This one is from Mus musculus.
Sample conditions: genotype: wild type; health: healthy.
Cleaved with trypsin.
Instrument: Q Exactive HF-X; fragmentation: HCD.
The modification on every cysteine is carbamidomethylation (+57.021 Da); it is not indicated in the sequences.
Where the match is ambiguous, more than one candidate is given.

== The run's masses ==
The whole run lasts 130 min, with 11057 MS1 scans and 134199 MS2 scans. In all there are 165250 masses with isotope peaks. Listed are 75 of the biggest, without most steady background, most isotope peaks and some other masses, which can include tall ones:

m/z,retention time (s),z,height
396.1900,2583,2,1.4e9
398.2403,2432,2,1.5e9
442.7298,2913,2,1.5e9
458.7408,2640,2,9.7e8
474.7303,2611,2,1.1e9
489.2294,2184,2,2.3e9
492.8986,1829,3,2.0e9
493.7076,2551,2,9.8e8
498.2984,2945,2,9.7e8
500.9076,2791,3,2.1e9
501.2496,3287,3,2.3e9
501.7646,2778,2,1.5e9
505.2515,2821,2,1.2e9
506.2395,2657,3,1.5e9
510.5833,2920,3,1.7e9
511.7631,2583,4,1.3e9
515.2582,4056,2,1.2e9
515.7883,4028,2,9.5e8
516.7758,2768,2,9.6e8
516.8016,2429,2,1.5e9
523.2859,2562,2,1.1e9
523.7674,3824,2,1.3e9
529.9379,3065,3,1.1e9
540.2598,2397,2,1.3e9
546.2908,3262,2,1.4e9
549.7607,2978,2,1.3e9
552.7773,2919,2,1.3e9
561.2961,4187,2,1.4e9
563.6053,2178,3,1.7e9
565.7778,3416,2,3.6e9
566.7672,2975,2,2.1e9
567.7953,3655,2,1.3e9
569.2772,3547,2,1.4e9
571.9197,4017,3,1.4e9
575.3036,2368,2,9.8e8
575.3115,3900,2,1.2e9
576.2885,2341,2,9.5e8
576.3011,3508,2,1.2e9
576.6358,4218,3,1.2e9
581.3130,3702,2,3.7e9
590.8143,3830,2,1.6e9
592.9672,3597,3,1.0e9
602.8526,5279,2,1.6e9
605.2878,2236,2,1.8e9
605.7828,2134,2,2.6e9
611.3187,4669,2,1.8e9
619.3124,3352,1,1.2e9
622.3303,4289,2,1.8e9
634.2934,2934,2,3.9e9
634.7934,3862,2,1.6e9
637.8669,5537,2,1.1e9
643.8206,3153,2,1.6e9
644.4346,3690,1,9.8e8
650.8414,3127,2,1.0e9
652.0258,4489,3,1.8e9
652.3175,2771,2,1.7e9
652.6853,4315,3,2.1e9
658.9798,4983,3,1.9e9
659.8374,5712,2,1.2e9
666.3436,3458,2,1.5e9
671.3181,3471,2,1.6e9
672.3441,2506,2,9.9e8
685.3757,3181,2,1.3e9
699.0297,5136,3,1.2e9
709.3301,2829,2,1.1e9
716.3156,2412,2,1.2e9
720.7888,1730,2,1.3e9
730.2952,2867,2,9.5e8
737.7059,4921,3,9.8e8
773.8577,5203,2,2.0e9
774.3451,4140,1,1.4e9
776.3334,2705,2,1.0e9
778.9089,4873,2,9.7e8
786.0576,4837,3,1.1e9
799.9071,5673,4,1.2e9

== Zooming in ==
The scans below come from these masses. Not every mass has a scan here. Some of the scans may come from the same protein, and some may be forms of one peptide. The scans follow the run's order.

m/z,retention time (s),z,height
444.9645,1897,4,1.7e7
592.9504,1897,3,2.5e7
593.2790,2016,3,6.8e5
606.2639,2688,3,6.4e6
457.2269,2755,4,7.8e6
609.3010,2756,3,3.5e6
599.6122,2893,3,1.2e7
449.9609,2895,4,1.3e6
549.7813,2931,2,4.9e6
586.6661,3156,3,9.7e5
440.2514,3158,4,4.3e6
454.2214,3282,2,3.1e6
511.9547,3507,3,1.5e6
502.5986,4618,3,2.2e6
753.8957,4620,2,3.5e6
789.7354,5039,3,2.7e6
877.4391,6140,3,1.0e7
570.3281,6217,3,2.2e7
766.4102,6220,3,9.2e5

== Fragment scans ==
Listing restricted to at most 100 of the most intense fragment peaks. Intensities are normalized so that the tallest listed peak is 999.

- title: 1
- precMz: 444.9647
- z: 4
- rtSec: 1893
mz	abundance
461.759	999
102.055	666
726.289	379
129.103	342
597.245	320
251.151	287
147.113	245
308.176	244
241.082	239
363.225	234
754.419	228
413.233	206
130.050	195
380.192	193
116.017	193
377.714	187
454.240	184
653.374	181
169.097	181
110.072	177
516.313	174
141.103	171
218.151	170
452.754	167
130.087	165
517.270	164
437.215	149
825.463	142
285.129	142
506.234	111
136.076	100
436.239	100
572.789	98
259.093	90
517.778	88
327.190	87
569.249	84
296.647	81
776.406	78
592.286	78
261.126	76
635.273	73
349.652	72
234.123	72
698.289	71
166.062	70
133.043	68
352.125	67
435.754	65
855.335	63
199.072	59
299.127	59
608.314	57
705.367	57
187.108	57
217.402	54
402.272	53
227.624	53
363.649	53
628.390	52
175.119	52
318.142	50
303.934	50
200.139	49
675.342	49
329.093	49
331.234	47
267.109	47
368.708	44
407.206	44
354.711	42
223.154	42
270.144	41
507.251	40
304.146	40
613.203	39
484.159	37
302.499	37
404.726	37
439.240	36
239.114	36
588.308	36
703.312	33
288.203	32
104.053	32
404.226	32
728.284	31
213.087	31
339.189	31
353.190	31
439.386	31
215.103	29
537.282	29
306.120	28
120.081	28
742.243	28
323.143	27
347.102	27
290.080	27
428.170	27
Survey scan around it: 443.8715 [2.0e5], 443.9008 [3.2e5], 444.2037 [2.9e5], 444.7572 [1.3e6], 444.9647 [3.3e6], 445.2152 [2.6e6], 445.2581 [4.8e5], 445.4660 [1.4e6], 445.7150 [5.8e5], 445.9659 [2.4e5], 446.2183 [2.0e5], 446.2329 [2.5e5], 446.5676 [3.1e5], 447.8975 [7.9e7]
Candidates: {"IHEGCEEPATHNALAK": "very high"}
Source protein: Clathrin heavy chain 1 (Cltc, Q68FD5)
Peak assignments:
102.055  E immonium
110.072  H immonium
129.103  y1-18
130.087  y1-17
133.043  C(cam) immonium
141.103  internal-PA-28
147.113  y1
169.097  internal-PA
200.139  y2-18
218.151  y2
223.154  a2
239.114  internal-TH
241.082  internal-EE-18
251.151  b2
259.093  internal-EE
267.109  internal-HE
270.144  internal-PAT
290.080  internal-CE
299.127  b5^2+
308.176  y9^3+
327.190  y6^2+
329.093  internal-EGC-18
331.234  y3
347.102  internal-EGC
363.649  b6^2+
368.708  y7-18^2+
377.714  y7^2+
380.192  b3
402.272  y4
404.226  y8-18^2+
407.206  internal-PATH
413.233  y8^2+
428.170  b7^2+
437.215  b4
452.754  y9-18^2+
461.759  y9^2+
484.159  internal-HEGC
516.313  y5
569.249  a5
592.286  internal-PATHNA
597.245  b5
653.374  y6
698.289  a6
726.289  b6
754.419  y7
825.463  y8
855.335  b7

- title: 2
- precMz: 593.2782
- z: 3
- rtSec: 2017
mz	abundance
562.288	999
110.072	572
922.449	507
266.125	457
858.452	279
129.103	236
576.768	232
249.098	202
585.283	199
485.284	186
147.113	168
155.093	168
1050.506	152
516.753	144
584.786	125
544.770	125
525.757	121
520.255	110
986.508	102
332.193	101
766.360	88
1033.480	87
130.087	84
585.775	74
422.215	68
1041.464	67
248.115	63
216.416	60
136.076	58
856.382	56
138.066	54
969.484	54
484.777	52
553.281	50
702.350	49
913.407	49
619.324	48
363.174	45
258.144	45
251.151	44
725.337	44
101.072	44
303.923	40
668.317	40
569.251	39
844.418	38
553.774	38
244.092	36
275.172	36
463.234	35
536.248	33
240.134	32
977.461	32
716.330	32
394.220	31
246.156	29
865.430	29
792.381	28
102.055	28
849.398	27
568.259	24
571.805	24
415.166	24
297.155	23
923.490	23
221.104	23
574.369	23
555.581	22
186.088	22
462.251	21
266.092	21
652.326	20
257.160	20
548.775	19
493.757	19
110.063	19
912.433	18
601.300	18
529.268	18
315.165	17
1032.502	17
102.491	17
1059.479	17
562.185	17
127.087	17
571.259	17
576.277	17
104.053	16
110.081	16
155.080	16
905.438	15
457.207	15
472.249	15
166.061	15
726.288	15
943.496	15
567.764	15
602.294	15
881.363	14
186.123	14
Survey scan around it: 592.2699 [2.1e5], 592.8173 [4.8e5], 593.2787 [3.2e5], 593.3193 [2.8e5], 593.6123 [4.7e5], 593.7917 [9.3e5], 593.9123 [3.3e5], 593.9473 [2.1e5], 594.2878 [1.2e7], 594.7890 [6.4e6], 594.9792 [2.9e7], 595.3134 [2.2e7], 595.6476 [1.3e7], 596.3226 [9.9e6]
Candidates: no peptide assigned

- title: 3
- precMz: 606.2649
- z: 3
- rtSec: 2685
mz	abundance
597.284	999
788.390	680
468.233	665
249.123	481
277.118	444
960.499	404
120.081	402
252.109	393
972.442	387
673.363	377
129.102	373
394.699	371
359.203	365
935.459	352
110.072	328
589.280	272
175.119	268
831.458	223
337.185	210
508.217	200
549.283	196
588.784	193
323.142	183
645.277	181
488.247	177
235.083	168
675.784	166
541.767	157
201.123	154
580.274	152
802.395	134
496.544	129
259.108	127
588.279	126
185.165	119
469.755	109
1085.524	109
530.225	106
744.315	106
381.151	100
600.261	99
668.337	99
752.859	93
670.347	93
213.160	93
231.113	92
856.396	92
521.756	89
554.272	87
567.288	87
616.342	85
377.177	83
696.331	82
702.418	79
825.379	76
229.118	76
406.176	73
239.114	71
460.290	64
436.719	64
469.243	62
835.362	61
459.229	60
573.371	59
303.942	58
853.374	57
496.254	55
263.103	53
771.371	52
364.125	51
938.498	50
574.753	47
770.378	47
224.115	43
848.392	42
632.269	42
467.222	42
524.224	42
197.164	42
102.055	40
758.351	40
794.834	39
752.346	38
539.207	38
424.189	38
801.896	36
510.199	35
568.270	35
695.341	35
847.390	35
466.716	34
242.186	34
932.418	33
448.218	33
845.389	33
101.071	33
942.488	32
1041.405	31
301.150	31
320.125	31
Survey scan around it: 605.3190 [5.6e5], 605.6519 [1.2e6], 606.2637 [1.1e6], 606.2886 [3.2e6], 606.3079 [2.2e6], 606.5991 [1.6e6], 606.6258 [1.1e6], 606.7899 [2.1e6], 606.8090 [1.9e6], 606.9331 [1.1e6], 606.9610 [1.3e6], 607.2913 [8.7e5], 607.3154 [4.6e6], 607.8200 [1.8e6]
Candidates: {"DLTHSDSESSLHMSDR": "very high"}
Source protein: Stromal interaction molecule 1 (Stim1, P70302)
Peak assignments:
102.055  E immonium
110.072  H immonium
175.119  y1
201.123  a2
229.118  b2
323.142  y5^2+
377.177  y3
466.716  y8^2+
467.222  b4
496.544  y13^3+
508.217  y4
530.225  y14^3+
574.753  y10^2+
600.261  prec-18^3+
632.269  y11^2+
645.277  y5
675.784  y12^2+
744.315  y13^2+
758.351  y6
794.834  y14^2+
845.389  y7
932.418  y8
1041.405  b10-18
Probably mixed in: NHEEEITALR, charge 2, m/z 606.30; its peaks: b2 252.109, b3 381.151, y4 460.290, y5 573.371, y6 702.418, y7 831.458, y8 960.499

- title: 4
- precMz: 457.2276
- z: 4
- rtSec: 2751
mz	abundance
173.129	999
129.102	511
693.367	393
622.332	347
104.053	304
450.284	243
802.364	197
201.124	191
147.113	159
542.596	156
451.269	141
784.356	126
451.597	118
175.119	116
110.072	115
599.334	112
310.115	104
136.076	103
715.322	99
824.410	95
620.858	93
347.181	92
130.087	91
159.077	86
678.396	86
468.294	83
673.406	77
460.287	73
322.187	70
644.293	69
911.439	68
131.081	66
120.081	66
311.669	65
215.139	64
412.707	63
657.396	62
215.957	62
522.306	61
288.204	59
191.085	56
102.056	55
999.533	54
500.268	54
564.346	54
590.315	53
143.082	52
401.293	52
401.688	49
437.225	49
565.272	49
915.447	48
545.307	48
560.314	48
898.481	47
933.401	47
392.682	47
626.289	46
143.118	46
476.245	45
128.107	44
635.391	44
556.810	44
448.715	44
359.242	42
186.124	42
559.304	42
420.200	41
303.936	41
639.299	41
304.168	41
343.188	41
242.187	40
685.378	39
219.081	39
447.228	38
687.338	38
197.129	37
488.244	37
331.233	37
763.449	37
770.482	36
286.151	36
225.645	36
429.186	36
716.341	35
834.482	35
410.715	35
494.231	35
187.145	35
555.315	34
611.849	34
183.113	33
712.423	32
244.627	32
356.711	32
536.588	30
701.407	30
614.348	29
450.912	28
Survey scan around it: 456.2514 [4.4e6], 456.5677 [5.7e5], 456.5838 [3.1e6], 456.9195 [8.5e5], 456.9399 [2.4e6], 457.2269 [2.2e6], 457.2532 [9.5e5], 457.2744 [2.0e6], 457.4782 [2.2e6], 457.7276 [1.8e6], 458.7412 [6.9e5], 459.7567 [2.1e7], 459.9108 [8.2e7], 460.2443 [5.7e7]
Candidates: {"SLERPSSSASMAGDFRK": "high"}
Source protein: Sorbin and SH3 domain-containing protein 2 (Sorbs2, Q3UTJ2)
Peak assignments:
102.056  E immonium
104.053  M immonium
120.081  F immonium
129.102  y1-18
130.087  y1-17
131.081  internal-SA-28
147.113  y1
159.077  internal-SA
173.129  a2
183.113  b2-18
191.085  internal-SM-28
201.124  b2
219.081  internal-SM
225.645  y3^2+
286.151  internal-ER
311.669  y5^2+
412.707  y7^2+
450.284  y3
542.596  y15^3+
622.332  y5
693.367  y6
824.410  y7
911.439  y8
915.447  b9
Probably mixed in: KKITGEIMHALK, charge 3, m/z 456.94; its peaks: y3 331.233, y4 468.294, y5 599.334, b6 657.396, y6 712.423, b7 770.482, y8 898.481, y9 999.533

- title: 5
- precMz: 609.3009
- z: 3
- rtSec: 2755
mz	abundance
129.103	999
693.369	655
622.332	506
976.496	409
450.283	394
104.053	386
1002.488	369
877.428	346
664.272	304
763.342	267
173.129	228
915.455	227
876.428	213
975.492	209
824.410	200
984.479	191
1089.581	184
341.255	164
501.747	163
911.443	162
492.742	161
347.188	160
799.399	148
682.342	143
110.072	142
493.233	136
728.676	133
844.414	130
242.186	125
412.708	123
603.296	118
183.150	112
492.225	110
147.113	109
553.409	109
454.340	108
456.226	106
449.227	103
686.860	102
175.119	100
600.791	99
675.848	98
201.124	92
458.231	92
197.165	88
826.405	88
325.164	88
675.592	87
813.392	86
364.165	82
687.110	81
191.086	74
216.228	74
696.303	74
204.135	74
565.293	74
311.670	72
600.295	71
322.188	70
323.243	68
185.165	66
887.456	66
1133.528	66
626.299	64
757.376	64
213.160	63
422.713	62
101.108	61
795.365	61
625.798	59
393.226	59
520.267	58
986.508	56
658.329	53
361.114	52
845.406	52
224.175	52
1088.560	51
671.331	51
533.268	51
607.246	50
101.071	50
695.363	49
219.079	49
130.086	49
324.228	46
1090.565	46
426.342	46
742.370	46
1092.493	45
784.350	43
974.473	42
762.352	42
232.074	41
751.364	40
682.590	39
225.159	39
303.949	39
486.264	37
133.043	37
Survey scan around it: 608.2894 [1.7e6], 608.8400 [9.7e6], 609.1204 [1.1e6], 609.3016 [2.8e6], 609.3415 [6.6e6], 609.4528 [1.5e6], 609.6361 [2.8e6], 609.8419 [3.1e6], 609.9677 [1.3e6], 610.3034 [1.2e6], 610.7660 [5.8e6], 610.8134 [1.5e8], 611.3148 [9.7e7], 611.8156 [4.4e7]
The same neutral mass as scan 4, in a different charge state and at about the same time. Shared peaks include that scan's y1, y3, y5, y5^2+, y6, y7, y7^2+ and y8.
Candidates: {"SLERPSSSASMAGDFRK": "very high"}
Source protein: Sorbin and SH3 domain-containing protein 2 (Sorbs2, Q3UTJ2)
Peak assignments:
101.108  K immonium
104.053  M immonium
129.103  y1-18
130.086  y1-17
147.113  y1
173.129  a2
191.086  internal-SM-28
201.124  b2
219.079  internal-SM
311.670  y5^2+
347.188  y6^2+
412.708  y7^2+
422.713  b8^2+
449.227  b9-18^2+
450.283  y3
456.226  y8^2+
458.231  b9^2+
486.264  b4
492.742  b10-18^2+
493.233  b10-17^2+
501.747  b10^2+
603.296  prec-18^3+
622.332  y5
693.369  y6
762.352  b15^2+
813.392  y15^2+
824.410  y7
826.405  b8-18
844.414  b8
887.456  a9
911.443  y8
915.455  b9
984.479  b10-18
1002.488  b10
1133.528  b11
Probably mixed in: KLVIVGDGACGK, charge 2, m/z 608.84; its peaks: y2 204.135, b2 242.186, b3 341.255, y3 364.165, b4 454.340, y5 492.225, b5 553.409, y7 664.272, y8 763.342, y9 876.428, y10 975.492

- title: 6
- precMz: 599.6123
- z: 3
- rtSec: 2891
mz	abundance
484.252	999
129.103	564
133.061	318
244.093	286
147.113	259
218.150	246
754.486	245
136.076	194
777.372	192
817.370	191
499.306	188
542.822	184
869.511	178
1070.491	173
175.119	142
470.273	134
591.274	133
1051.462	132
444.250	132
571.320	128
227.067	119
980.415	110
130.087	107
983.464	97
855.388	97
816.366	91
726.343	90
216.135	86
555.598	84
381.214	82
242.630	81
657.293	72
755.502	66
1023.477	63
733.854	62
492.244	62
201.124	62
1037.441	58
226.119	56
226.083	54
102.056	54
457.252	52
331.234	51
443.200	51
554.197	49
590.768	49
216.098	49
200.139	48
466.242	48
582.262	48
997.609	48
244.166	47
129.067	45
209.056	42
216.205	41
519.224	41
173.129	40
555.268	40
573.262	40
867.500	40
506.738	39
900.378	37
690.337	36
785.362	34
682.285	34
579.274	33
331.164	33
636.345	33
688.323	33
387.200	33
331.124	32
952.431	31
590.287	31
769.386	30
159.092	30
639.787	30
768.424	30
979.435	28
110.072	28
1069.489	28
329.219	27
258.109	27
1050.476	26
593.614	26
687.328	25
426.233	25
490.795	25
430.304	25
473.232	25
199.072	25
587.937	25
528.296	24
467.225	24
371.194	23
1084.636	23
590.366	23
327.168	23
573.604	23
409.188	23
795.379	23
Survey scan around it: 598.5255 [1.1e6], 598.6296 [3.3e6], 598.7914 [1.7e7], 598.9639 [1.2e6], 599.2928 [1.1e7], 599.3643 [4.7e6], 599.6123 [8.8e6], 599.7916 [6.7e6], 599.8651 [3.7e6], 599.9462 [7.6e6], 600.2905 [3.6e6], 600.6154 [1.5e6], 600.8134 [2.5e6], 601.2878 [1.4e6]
Candidates: {"DQSSTLKHDWDPPDR": "very high"}
Source protein: Sorbin and SH3 domain-containing protein 2 (Sorbs2, Q3UTJ2)
Peak assignments:
110.072  H immonium
159.092  W immonium
175.119  y1
216.098  a2
226.083  b2-18
227.067  b2-17
242.630  y4^2+
244.093  b2
331.124  b3
387.200  y3
466.242  y4-18
467.225  y4-17
484.252  y4
506.738  b9^2+
519.224  y8^2+
554.197  internal-HDWD
590.768  b10-18^2+
593.614  prec-18^3+
657.293  b11^2+
690.337  y11^2+
733.854  y12^2+
777.372  y13^2+
785.362  y6
900.378  y7
1037.441  y8
Probably mixed in: LSKDPNIVIAK, charge 2, m/z 599.36; its peaks: y1 147.113, b2 201.124, y2 218.150, b3 329.219, y3 331.234, y4 430.304, y7 754.486, b7 768.424, b8 867.500, y8 869.511, y9 997.609, y10 1084.636

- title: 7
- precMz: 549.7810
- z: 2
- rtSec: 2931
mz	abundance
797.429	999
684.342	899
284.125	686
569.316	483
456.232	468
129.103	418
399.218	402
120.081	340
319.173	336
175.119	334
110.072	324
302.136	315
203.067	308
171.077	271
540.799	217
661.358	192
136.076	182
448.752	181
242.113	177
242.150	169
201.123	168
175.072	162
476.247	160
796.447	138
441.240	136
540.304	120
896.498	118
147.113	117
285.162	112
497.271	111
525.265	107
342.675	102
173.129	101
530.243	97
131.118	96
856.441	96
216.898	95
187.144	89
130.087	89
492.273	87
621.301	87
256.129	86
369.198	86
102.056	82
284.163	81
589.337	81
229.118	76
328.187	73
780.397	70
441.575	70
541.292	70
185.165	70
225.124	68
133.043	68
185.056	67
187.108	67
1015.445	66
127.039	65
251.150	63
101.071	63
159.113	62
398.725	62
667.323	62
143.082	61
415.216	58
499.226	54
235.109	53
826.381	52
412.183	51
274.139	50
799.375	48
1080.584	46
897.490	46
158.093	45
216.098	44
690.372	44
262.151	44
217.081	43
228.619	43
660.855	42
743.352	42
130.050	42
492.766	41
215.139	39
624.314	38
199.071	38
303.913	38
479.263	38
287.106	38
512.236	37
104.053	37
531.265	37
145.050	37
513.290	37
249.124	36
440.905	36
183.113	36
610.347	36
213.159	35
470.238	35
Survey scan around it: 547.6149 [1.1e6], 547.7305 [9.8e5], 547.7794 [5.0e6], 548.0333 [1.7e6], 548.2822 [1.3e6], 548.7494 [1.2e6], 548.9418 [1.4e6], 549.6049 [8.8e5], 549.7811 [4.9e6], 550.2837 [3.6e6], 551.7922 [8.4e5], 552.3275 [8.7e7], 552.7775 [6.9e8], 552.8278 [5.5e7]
Candidates: {"DSVLDIHGSR": "very high"}
Source protein: 182 kDa tankyrase-1-binding protein (Tnks1bp1, P58871)
Peak assignments:
110.072  H immonium
158.093  y1-17
159.113  internal-SV-28
175.072  a2
175.119  y1
185.056  b2-18
185.165  internal-VL-28
187.108  internal-SV
201.123  internal-LD-28
203.067  b2
213.159  internal-VL
229.118  internal-LD
251.150  internal-IH
262.151  y2
274.139  a3
284.125  b3-18
285.162  y5^2+
302.136  b3
319.173  y3
328.187  internal-VLD
342.675  y6^2+
399.218  y7^2+
415.216  b4
448.752  y8^2+
456.232  y4
479.263  internal-LDIH
492.273  y9^2+
512.236  b5-18
530.243  b5
569.316  y5
667.323  y6-17
684.342  y6
780.397  b7
797.429  y7
896.498  y8

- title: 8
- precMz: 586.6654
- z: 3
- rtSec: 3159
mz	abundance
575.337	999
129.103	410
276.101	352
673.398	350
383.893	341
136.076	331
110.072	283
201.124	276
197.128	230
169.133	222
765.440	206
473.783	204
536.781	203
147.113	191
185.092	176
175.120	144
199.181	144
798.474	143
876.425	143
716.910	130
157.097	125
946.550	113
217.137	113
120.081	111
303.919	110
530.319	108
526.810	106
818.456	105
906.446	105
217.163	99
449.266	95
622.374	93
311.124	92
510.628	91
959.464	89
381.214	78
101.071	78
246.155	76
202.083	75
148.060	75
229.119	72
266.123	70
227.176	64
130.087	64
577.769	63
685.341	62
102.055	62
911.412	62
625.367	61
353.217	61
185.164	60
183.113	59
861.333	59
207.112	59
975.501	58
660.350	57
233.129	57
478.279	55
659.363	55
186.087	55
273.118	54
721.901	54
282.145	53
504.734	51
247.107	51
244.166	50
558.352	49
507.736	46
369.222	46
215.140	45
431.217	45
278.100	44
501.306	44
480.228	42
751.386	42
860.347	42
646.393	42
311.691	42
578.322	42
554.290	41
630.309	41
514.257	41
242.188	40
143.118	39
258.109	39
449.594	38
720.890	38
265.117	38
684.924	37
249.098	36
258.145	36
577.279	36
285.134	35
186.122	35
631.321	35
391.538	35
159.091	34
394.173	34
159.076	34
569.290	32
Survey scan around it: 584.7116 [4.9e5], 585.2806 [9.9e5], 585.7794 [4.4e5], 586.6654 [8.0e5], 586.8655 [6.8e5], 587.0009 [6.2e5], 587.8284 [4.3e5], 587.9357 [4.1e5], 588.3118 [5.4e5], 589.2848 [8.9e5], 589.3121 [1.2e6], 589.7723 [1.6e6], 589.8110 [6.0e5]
Candidates: {"EVPSPVPPPHVPPRPR": "very high"}
Source protein: Sorbin and SH3 domain-containing protein 2 (Sorbs2, Q3UTJ2)
Peak assignments:
102.055  a1
110.072  H immonium
175.120  y1
201.124  a2
229.119  b2
282.145  internal-PSP
311.691  y5^2+
381.214  internal-VPSP
478.279  y8^2+
510.628  y14^3+
526.810  y9^2+
575.337  y10^2+
622.374  y5
673.398  y12^2+
716.910  y13^2+
765.440  y14^2+

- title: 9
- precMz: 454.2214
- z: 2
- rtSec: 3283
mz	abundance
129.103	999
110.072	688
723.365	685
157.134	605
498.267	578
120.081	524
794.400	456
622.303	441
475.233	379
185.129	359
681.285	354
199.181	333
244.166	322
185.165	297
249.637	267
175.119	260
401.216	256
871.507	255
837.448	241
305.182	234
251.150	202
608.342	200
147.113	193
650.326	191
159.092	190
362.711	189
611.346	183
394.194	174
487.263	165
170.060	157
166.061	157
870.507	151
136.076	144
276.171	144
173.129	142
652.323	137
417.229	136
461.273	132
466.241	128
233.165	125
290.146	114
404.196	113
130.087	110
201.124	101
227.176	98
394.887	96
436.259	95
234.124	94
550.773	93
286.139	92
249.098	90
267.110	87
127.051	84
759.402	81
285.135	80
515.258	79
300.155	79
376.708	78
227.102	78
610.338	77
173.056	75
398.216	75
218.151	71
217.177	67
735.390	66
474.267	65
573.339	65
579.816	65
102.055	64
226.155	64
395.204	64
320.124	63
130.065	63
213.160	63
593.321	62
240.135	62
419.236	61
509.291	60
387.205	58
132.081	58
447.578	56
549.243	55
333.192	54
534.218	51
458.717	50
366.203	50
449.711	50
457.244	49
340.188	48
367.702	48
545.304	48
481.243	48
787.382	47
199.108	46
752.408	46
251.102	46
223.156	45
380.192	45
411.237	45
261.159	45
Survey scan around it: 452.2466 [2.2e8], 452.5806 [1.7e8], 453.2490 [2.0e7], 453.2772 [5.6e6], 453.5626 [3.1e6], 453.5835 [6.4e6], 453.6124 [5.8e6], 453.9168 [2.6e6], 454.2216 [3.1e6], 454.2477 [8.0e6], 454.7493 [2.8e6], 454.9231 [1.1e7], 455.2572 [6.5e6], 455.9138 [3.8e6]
Candidates: {"GDLFACPK": "high"}
Source protein: ADP-ribose glycohydrolase OARD1 (Oard1, Q8R5F3)
Peak assignments:
120.081  F immonium
129.103  y1-18
130.087  y1-17
147.113  y1
173.056  b2
226.155  y2-18
244.166  y2
286.139  b3
404.196  y3
475.233  y4
622.303  y5
735.390  y6
Probably mixed in: LADFGVSAK, charge 2, m/z 454.25; its peaks: b2 185.129, y2 218.151, b3 300.155, y3 305.182, y5 461.273, y6 608.342, y7 723.365, y8 794.400

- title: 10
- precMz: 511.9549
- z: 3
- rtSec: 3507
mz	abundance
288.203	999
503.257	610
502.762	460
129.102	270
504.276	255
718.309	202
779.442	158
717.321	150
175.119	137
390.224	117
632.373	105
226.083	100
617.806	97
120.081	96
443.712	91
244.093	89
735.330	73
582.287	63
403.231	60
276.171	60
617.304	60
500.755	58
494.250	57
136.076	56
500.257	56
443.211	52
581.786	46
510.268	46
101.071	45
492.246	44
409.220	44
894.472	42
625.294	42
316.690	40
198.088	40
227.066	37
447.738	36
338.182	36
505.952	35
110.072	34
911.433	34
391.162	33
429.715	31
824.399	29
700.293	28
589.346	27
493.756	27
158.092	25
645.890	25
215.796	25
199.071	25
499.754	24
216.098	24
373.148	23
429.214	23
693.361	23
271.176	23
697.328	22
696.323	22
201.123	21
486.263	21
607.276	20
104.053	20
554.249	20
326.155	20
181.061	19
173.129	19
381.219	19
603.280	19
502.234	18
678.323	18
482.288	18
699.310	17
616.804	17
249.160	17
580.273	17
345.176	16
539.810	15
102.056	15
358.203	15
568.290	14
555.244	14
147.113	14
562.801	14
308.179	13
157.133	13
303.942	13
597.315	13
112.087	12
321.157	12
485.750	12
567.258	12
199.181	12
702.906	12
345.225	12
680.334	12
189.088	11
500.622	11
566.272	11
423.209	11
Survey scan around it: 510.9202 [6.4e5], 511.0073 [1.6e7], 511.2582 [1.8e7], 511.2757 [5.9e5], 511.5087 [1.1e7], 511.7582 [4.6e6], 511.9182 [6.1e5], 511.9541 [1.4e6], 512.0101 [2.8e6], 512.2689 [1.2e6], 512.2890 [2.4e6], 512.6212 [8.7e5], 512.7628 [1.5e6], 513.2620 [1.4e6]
Candidates: {"ENLVR[+28.0313]PSLDHLGR": "low"}
Source protein: SR-related and CTD-associated factor 8 (Scaf8, Q6DID3), if the peptide is right
Peak assignments:
102.056  a1
110.072  H immonium
112.087  R-17 immonium
158.092  y1-17
175.119  y1
216.098  a2
226.083  b2-18
227.066  b2-17
244.093  b2
345.225  y3
447.738  y8^2+
482.288  y4
505.952  prec-18^3+
539.810  y9^2+
580.273  y5-17
589.346  y10^2+
597.315  y5
645.890  y11^2+
693.361  y6-17
702.906  y12^2+
894.472  y8

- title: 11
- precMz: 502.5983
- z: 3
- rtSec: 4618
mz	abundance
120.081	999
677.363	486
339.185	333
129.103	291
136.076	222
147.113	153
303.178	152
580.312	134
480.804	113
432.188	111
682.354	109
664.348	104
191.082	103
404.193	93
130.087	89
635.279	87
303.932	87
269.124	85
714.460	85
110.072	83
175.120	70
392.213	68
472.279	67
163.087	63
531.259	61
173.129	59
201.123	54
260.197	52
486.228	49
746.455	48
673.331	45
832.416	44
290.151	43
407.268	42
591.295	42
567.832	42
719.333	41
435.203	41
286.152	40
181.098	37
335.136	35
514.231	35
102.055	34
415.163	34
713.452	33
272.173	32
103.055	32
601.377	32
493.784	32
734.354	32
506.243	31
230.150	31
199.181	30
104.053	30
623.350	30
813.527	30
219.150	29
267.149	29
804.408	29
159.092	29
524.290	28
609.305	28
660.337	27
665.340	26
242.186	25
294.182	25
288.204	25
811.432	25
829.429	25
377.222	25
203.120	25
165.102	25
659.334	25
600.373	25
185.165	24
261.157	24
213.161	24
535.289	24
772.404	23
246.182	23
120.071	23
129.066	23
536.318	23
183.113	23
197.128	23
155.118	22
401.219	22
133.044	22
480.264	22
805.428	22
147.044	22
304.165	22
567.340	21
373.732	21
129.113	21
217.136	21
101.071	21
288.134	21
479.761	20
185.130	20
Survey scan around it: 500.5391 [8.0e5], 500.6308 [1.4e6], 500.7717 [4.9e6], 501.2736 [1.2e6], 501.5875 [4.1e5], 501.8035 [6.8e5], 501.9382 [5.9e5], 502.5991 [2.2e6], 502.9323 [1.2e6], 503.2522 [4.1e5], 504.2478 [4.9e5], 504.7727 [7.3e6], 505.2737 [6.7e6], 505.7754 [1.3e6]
Candidates: {"TKFFGTFPGNYVK": "very high"}
Source protein: Sorbin and SH3 domain-containing protein 2 (Sorbs2, Q3UTJ2)
Peak assignments:
120.081  F immonium
129.103  y1-18
130.087  y1-17
136.076  Y immonium
147.113  y1
230.150  b2
246.182  y2
269.124  internal-PGN
335.136  internal-GNY
339.185  y6^2+
377.222  b3
392.213  y3-17
432.188  internal-PGNY
480.264  internal-KFFG
524.290  b4
531.259  internal-PGNYV
580.312  y5
660.337  y6-17
664.348  b6-18
665.340  b6-17
677.363  y6
682.354  b6
829.429  b7

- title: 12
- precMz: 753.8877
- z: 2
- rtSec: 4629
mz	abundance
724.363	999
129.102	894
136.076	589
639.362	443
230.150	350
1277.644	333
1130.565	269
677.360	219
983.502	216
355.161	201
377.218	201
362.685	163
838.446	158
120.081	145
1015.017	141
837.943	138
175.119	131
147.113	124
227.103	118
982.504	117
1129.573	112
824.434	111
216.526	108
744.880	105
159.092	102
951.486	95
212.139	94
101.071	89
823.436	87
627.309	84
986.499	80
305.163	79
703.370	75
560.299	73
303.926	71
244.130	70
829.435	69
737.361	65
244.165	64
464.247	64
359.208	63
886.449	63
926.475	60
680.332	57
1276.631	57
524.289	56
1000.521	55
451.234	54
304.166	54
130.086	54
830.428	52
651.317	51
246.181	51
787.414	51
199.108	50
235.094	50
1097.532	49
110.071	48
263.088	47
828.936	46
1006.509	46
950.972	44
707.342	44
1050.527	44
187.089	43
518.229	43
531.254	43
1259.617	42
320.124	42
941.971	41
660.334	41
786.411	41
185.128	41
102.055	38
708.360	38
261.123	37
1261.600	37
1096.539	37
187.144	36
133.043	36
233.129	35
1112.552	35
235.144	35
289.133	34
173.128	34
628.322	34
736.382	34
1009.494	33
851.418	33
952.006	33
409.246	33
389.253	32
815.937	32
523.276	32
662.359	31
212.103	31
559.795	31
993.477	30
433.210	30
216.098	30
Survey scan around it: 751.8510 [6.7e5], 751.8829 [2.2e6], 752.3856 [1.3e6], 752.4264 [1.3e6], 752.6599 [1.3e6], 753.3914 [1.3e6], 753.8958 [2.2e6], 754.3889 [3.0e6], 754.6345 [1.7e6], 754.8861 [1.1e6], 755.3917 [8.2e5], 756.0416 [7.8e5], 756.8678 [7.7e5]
Candidates: {"TKFFGTFPGNYVK selected as M+1": "low"}
Source protein: Sorbin and SH3 domain-containing protein 2 (Sorbs2, Q3UTJ2), if the peptide is right
Peak assignments:
120.081  F immonium
129.102  y1-18
130.086  y1-17
136.076  Y immonium
147.113  y1
212.139  b2-18
230.150  b2
246.181  y2
359.208  b3-18
377.218  b3
409.246  y3
524.289  b4
531.254  internal-PGNYV
660.334  y6-17
677.360  y6
680.332  b12^2+
744.880  prec-17^2+
824.434  y7
829.435  b7
926.475  b8
982.504  y9
983.502  b9
1097.532  b10
1112.552  y10-17
1129.573  y10
1259.617  y11-17
1276.631  y11
1277.644  y11 isotope

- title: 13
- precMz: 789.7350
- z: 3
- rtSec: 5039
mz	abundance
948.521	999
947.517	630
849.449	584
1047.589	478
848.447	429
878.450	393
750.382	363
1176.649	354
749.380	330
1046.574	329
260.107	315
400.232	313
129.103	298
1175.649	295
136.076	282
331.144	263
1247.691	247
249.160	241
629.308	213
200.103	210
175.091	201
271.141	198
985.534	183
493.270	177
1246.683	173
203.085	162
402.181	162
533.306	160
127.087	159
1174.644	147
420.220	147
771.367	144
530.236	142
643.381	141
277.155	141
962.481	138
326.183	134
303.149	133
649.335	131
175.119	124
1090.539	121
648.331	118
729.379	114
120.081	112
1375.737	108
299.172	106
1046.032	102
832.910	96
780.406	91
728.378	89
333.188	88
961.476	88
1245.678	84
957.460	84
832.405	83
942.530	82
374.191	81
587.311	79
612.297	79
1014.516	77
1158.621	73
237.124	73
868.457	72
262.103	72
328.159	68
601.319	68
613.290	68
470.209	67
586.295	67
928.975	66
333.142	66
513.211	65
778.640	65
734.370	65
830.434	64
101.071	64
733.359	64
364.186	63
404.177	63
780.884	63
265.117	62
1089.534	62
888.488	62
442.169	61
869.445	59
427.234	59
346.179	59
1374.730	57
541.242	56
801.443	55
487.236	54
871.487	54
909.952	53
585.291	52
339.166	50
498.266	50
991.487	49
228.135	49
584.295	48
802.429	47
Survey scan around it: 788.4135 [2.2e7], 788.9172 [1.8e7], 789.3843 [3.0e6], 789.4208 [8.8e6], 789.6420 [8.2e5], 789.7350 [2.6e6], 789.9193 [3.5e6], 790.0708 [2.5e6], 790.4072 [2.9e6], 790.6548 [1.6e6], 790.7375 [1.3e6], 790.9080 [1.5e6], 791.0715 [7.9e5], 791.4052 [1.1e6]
Candidates: {"YLSFTPPEKDGFPSGTPALNTK": "high"}
Source protein: Serine/threonine-protein kinase PAK 2 (Pak2, Q8CIN4)
Peak assignments:
120.081  F immonium
129.103  y1-18
136.076  Y immonium
249.160  a2
277.155  b2
346.179  b3-18
364.186  b3
493.270  y10^2+
612.297  b5
643.381  y6
801.443  y8
869.445  y17-18^2+
878.450  y17^2+
888.488  y9
928.975  y18^2+
985.534  y10
1046.032  y20^2+
Probably mixed in: AMGAAQVVVTDLSASR, charge 2, m/z 788.41; its peaks: y1 175.119, b2 203.085, b3 260.107, b4 331.144, y3 333.188, b5 402.181, y4 420.220, b6 530.236, y5 533.306, b7 629.308, y6 648.331, b8 728.378, y7 749.380, y8 848.447, y9 947.517, y11 1174.644, y12 1245.678

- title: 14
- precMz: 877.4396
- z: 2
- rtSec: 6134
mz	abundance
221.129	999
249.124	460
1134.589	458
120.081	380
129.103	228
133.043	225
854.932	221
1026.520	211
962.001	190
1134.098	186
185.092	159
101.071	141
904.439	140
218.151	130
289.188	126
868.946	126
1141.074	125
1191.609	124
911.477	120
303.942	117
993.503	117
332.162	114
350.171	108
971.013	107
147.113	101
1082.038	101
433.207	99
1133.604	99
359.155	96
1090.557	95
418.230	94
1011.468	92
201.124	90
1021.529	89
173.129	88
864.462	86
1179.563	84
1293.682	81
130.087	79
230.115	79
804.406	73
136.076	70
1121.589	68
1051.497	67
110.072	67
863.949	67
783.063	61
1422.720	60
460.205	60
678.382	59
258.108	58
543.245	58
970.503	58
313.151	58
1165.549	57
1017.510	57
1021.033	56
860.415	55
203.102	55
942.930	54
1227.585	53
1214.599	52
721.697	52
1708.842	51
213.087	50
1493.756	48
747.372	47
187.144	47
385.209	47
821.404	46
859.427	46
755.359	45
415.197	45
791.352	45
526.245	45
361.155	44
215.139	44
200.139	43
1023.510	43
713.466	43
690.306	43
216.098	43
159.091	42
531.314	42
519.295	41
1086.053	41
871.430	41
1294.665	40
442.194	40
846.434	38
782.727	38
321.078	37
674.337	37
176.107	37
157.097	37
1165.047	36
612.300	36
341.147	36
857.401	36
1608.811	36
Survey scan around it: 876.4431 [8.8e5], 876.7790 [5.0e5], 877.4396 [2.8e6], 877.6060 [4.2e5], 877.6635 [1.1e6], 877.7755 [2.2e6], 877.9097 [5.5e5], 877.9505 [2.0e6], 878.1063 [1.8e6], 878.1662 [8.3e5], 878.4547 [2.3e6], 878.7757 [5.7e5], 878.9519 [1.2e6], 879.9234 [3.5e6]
Candidates: {"NPETLNGDATYSSLAAK selected as M+2": "moderate"}
Source protein: Sorbin and SH3 domain-containing protein 2 (Sorbs2, Q3UTJ2), if the peptide is right
Peak assignments:
129.103  y1-18
130.087  y1-17
136.076  Y immonium
147.113  y1
200.139  y2-18
201.124  y2-17
218.151  y2
289.188  y3
313.151  a3
341.147  b3
442.194  b4
1026.520  y10
1179.563  y12-18

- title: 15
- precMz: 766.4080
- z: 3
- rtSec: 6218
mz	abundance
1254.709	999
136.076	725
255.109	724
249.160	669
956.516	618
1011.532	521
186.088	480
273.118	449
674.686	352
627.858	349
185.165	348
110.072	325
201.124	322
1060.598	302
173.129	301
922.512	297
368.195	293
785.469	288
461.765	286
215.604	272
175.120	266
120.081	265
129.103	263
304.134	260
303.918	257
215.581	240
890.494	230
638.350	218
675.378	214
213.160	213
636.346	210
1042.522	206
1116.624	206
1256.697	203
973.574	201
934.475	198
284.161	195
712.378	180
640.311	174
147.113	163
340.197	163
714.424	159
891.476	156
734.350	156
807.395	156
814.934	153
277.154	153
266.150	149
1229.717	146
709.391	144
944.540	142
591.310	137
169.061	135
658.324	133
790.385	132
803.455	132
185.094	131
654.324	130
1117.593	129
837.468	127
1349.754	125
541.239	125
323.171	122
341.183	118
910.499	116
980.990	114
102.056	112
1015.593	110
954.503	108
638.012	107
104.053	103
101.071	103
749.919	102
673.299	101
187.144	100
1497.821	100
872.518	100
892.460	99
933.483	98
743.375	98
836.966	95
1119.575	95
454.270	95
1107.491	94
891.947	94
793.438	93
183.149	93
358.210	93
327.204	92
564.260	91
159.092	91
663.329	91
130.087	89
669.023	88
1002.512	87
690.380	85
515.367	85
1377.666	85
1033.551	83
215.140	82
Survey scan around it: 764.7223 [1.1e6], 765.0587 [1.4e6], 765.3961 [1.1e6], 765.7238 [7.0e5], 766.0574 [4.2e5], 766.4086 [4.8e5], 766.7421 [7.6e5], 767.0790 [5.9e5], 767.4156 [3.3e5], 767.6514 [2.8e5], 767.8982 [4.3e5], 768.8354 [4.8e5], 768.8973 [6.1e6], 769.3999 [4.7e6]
Candidates: {"GQSLPSVMGSVPEGVLEDIKVR": "high"}
Source protein: Actin-related protein 10 (Actr10, Q9QZB7)
Peak assignments:
101.071  Q immonium
102.056  E immonium
104.053  M immonium
169.061  b2-17
175.120  y1
186.088  b2
255.109  b3-18
266.150  internal-PSV-18
273.118  b3
284.161  internal-PSV
341.183  internal-GSVP
368.195  b4-18
515.367  y4
627.858  y11^2+
814.934  y15^2+
872.518  y7
956.516  y18^2+
1254.709  y11
1497.821  y14
Probably mixed in: SLASLGLSLVASGGTAK, charge 2, m/z 766.44; its peaks: y1 147.113, b2 201.124, y7 591.310, y8 690.380, y10 890.494, y12 1060.598

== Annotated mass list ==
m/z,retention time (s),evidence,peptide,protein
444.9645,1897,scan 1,IHEGCEEPATHNALAK,Cltc
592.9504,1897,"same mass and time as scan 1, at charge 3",IHEGCEEPATHNALAK,Cltc
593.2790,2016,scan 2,unlabelled,-
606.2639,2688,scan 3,DLTHSDSESSLHMSDR,Stim1
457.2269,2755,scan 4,SLERPSSSASMAGDFRK,Sorbs2
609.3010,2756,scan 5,SLERPSSSASMAGDFRK,Sorbs2
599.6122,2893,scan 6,DQSSTLKHDWDPPDR,Sorbs2
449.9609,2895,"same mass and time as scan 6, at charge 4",DQSSTLKHDWDPPDR,Sorbs2
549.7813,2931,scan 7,DSVLDIHGSR,Tnks1bp1
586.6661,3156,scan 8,EVPSPVPPPHVPPRPR,Sorbs2
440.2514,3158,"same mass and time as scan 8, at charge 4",EVPSPVPPPHVPPRPR,Sorbs2
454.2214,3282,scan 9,GDLFACPK,Oard1
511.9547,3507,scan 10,ENLVR[+28.0313]PSLDHLGR (only a guess),"Scaf8, if the peptide is right"
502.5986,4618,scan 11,TKFFGTFPGNYVK,Sorbs2
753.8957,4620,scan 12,TKFFGTFPGNYVK selected as M+1 (uncertain),"Sorbs2, if the peptide is right"
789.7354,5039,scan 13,YLSFTPPEKDGFPSGTPALNTK,Pak2
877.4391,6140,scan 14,NPETLNGDATYSSLAAK selected as M+2 (uncertain),"Sorbs2, if the peptide is right"
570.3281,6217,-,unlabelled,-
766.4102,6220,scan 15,GQSLPSVMGSVPEGVLEDIKVR,Actr10

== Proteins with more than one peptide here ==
- Scans 4, 5, 6, 8 and 11: 4 peptides of Sorbin and SH3 domain-containing protein 2 (Sorbs2, Q3UTJ2). These scans cover residues 248-278, 319-335 and 1166-1178 of its 1180 residues. Scans 12 and 14 may belong here too.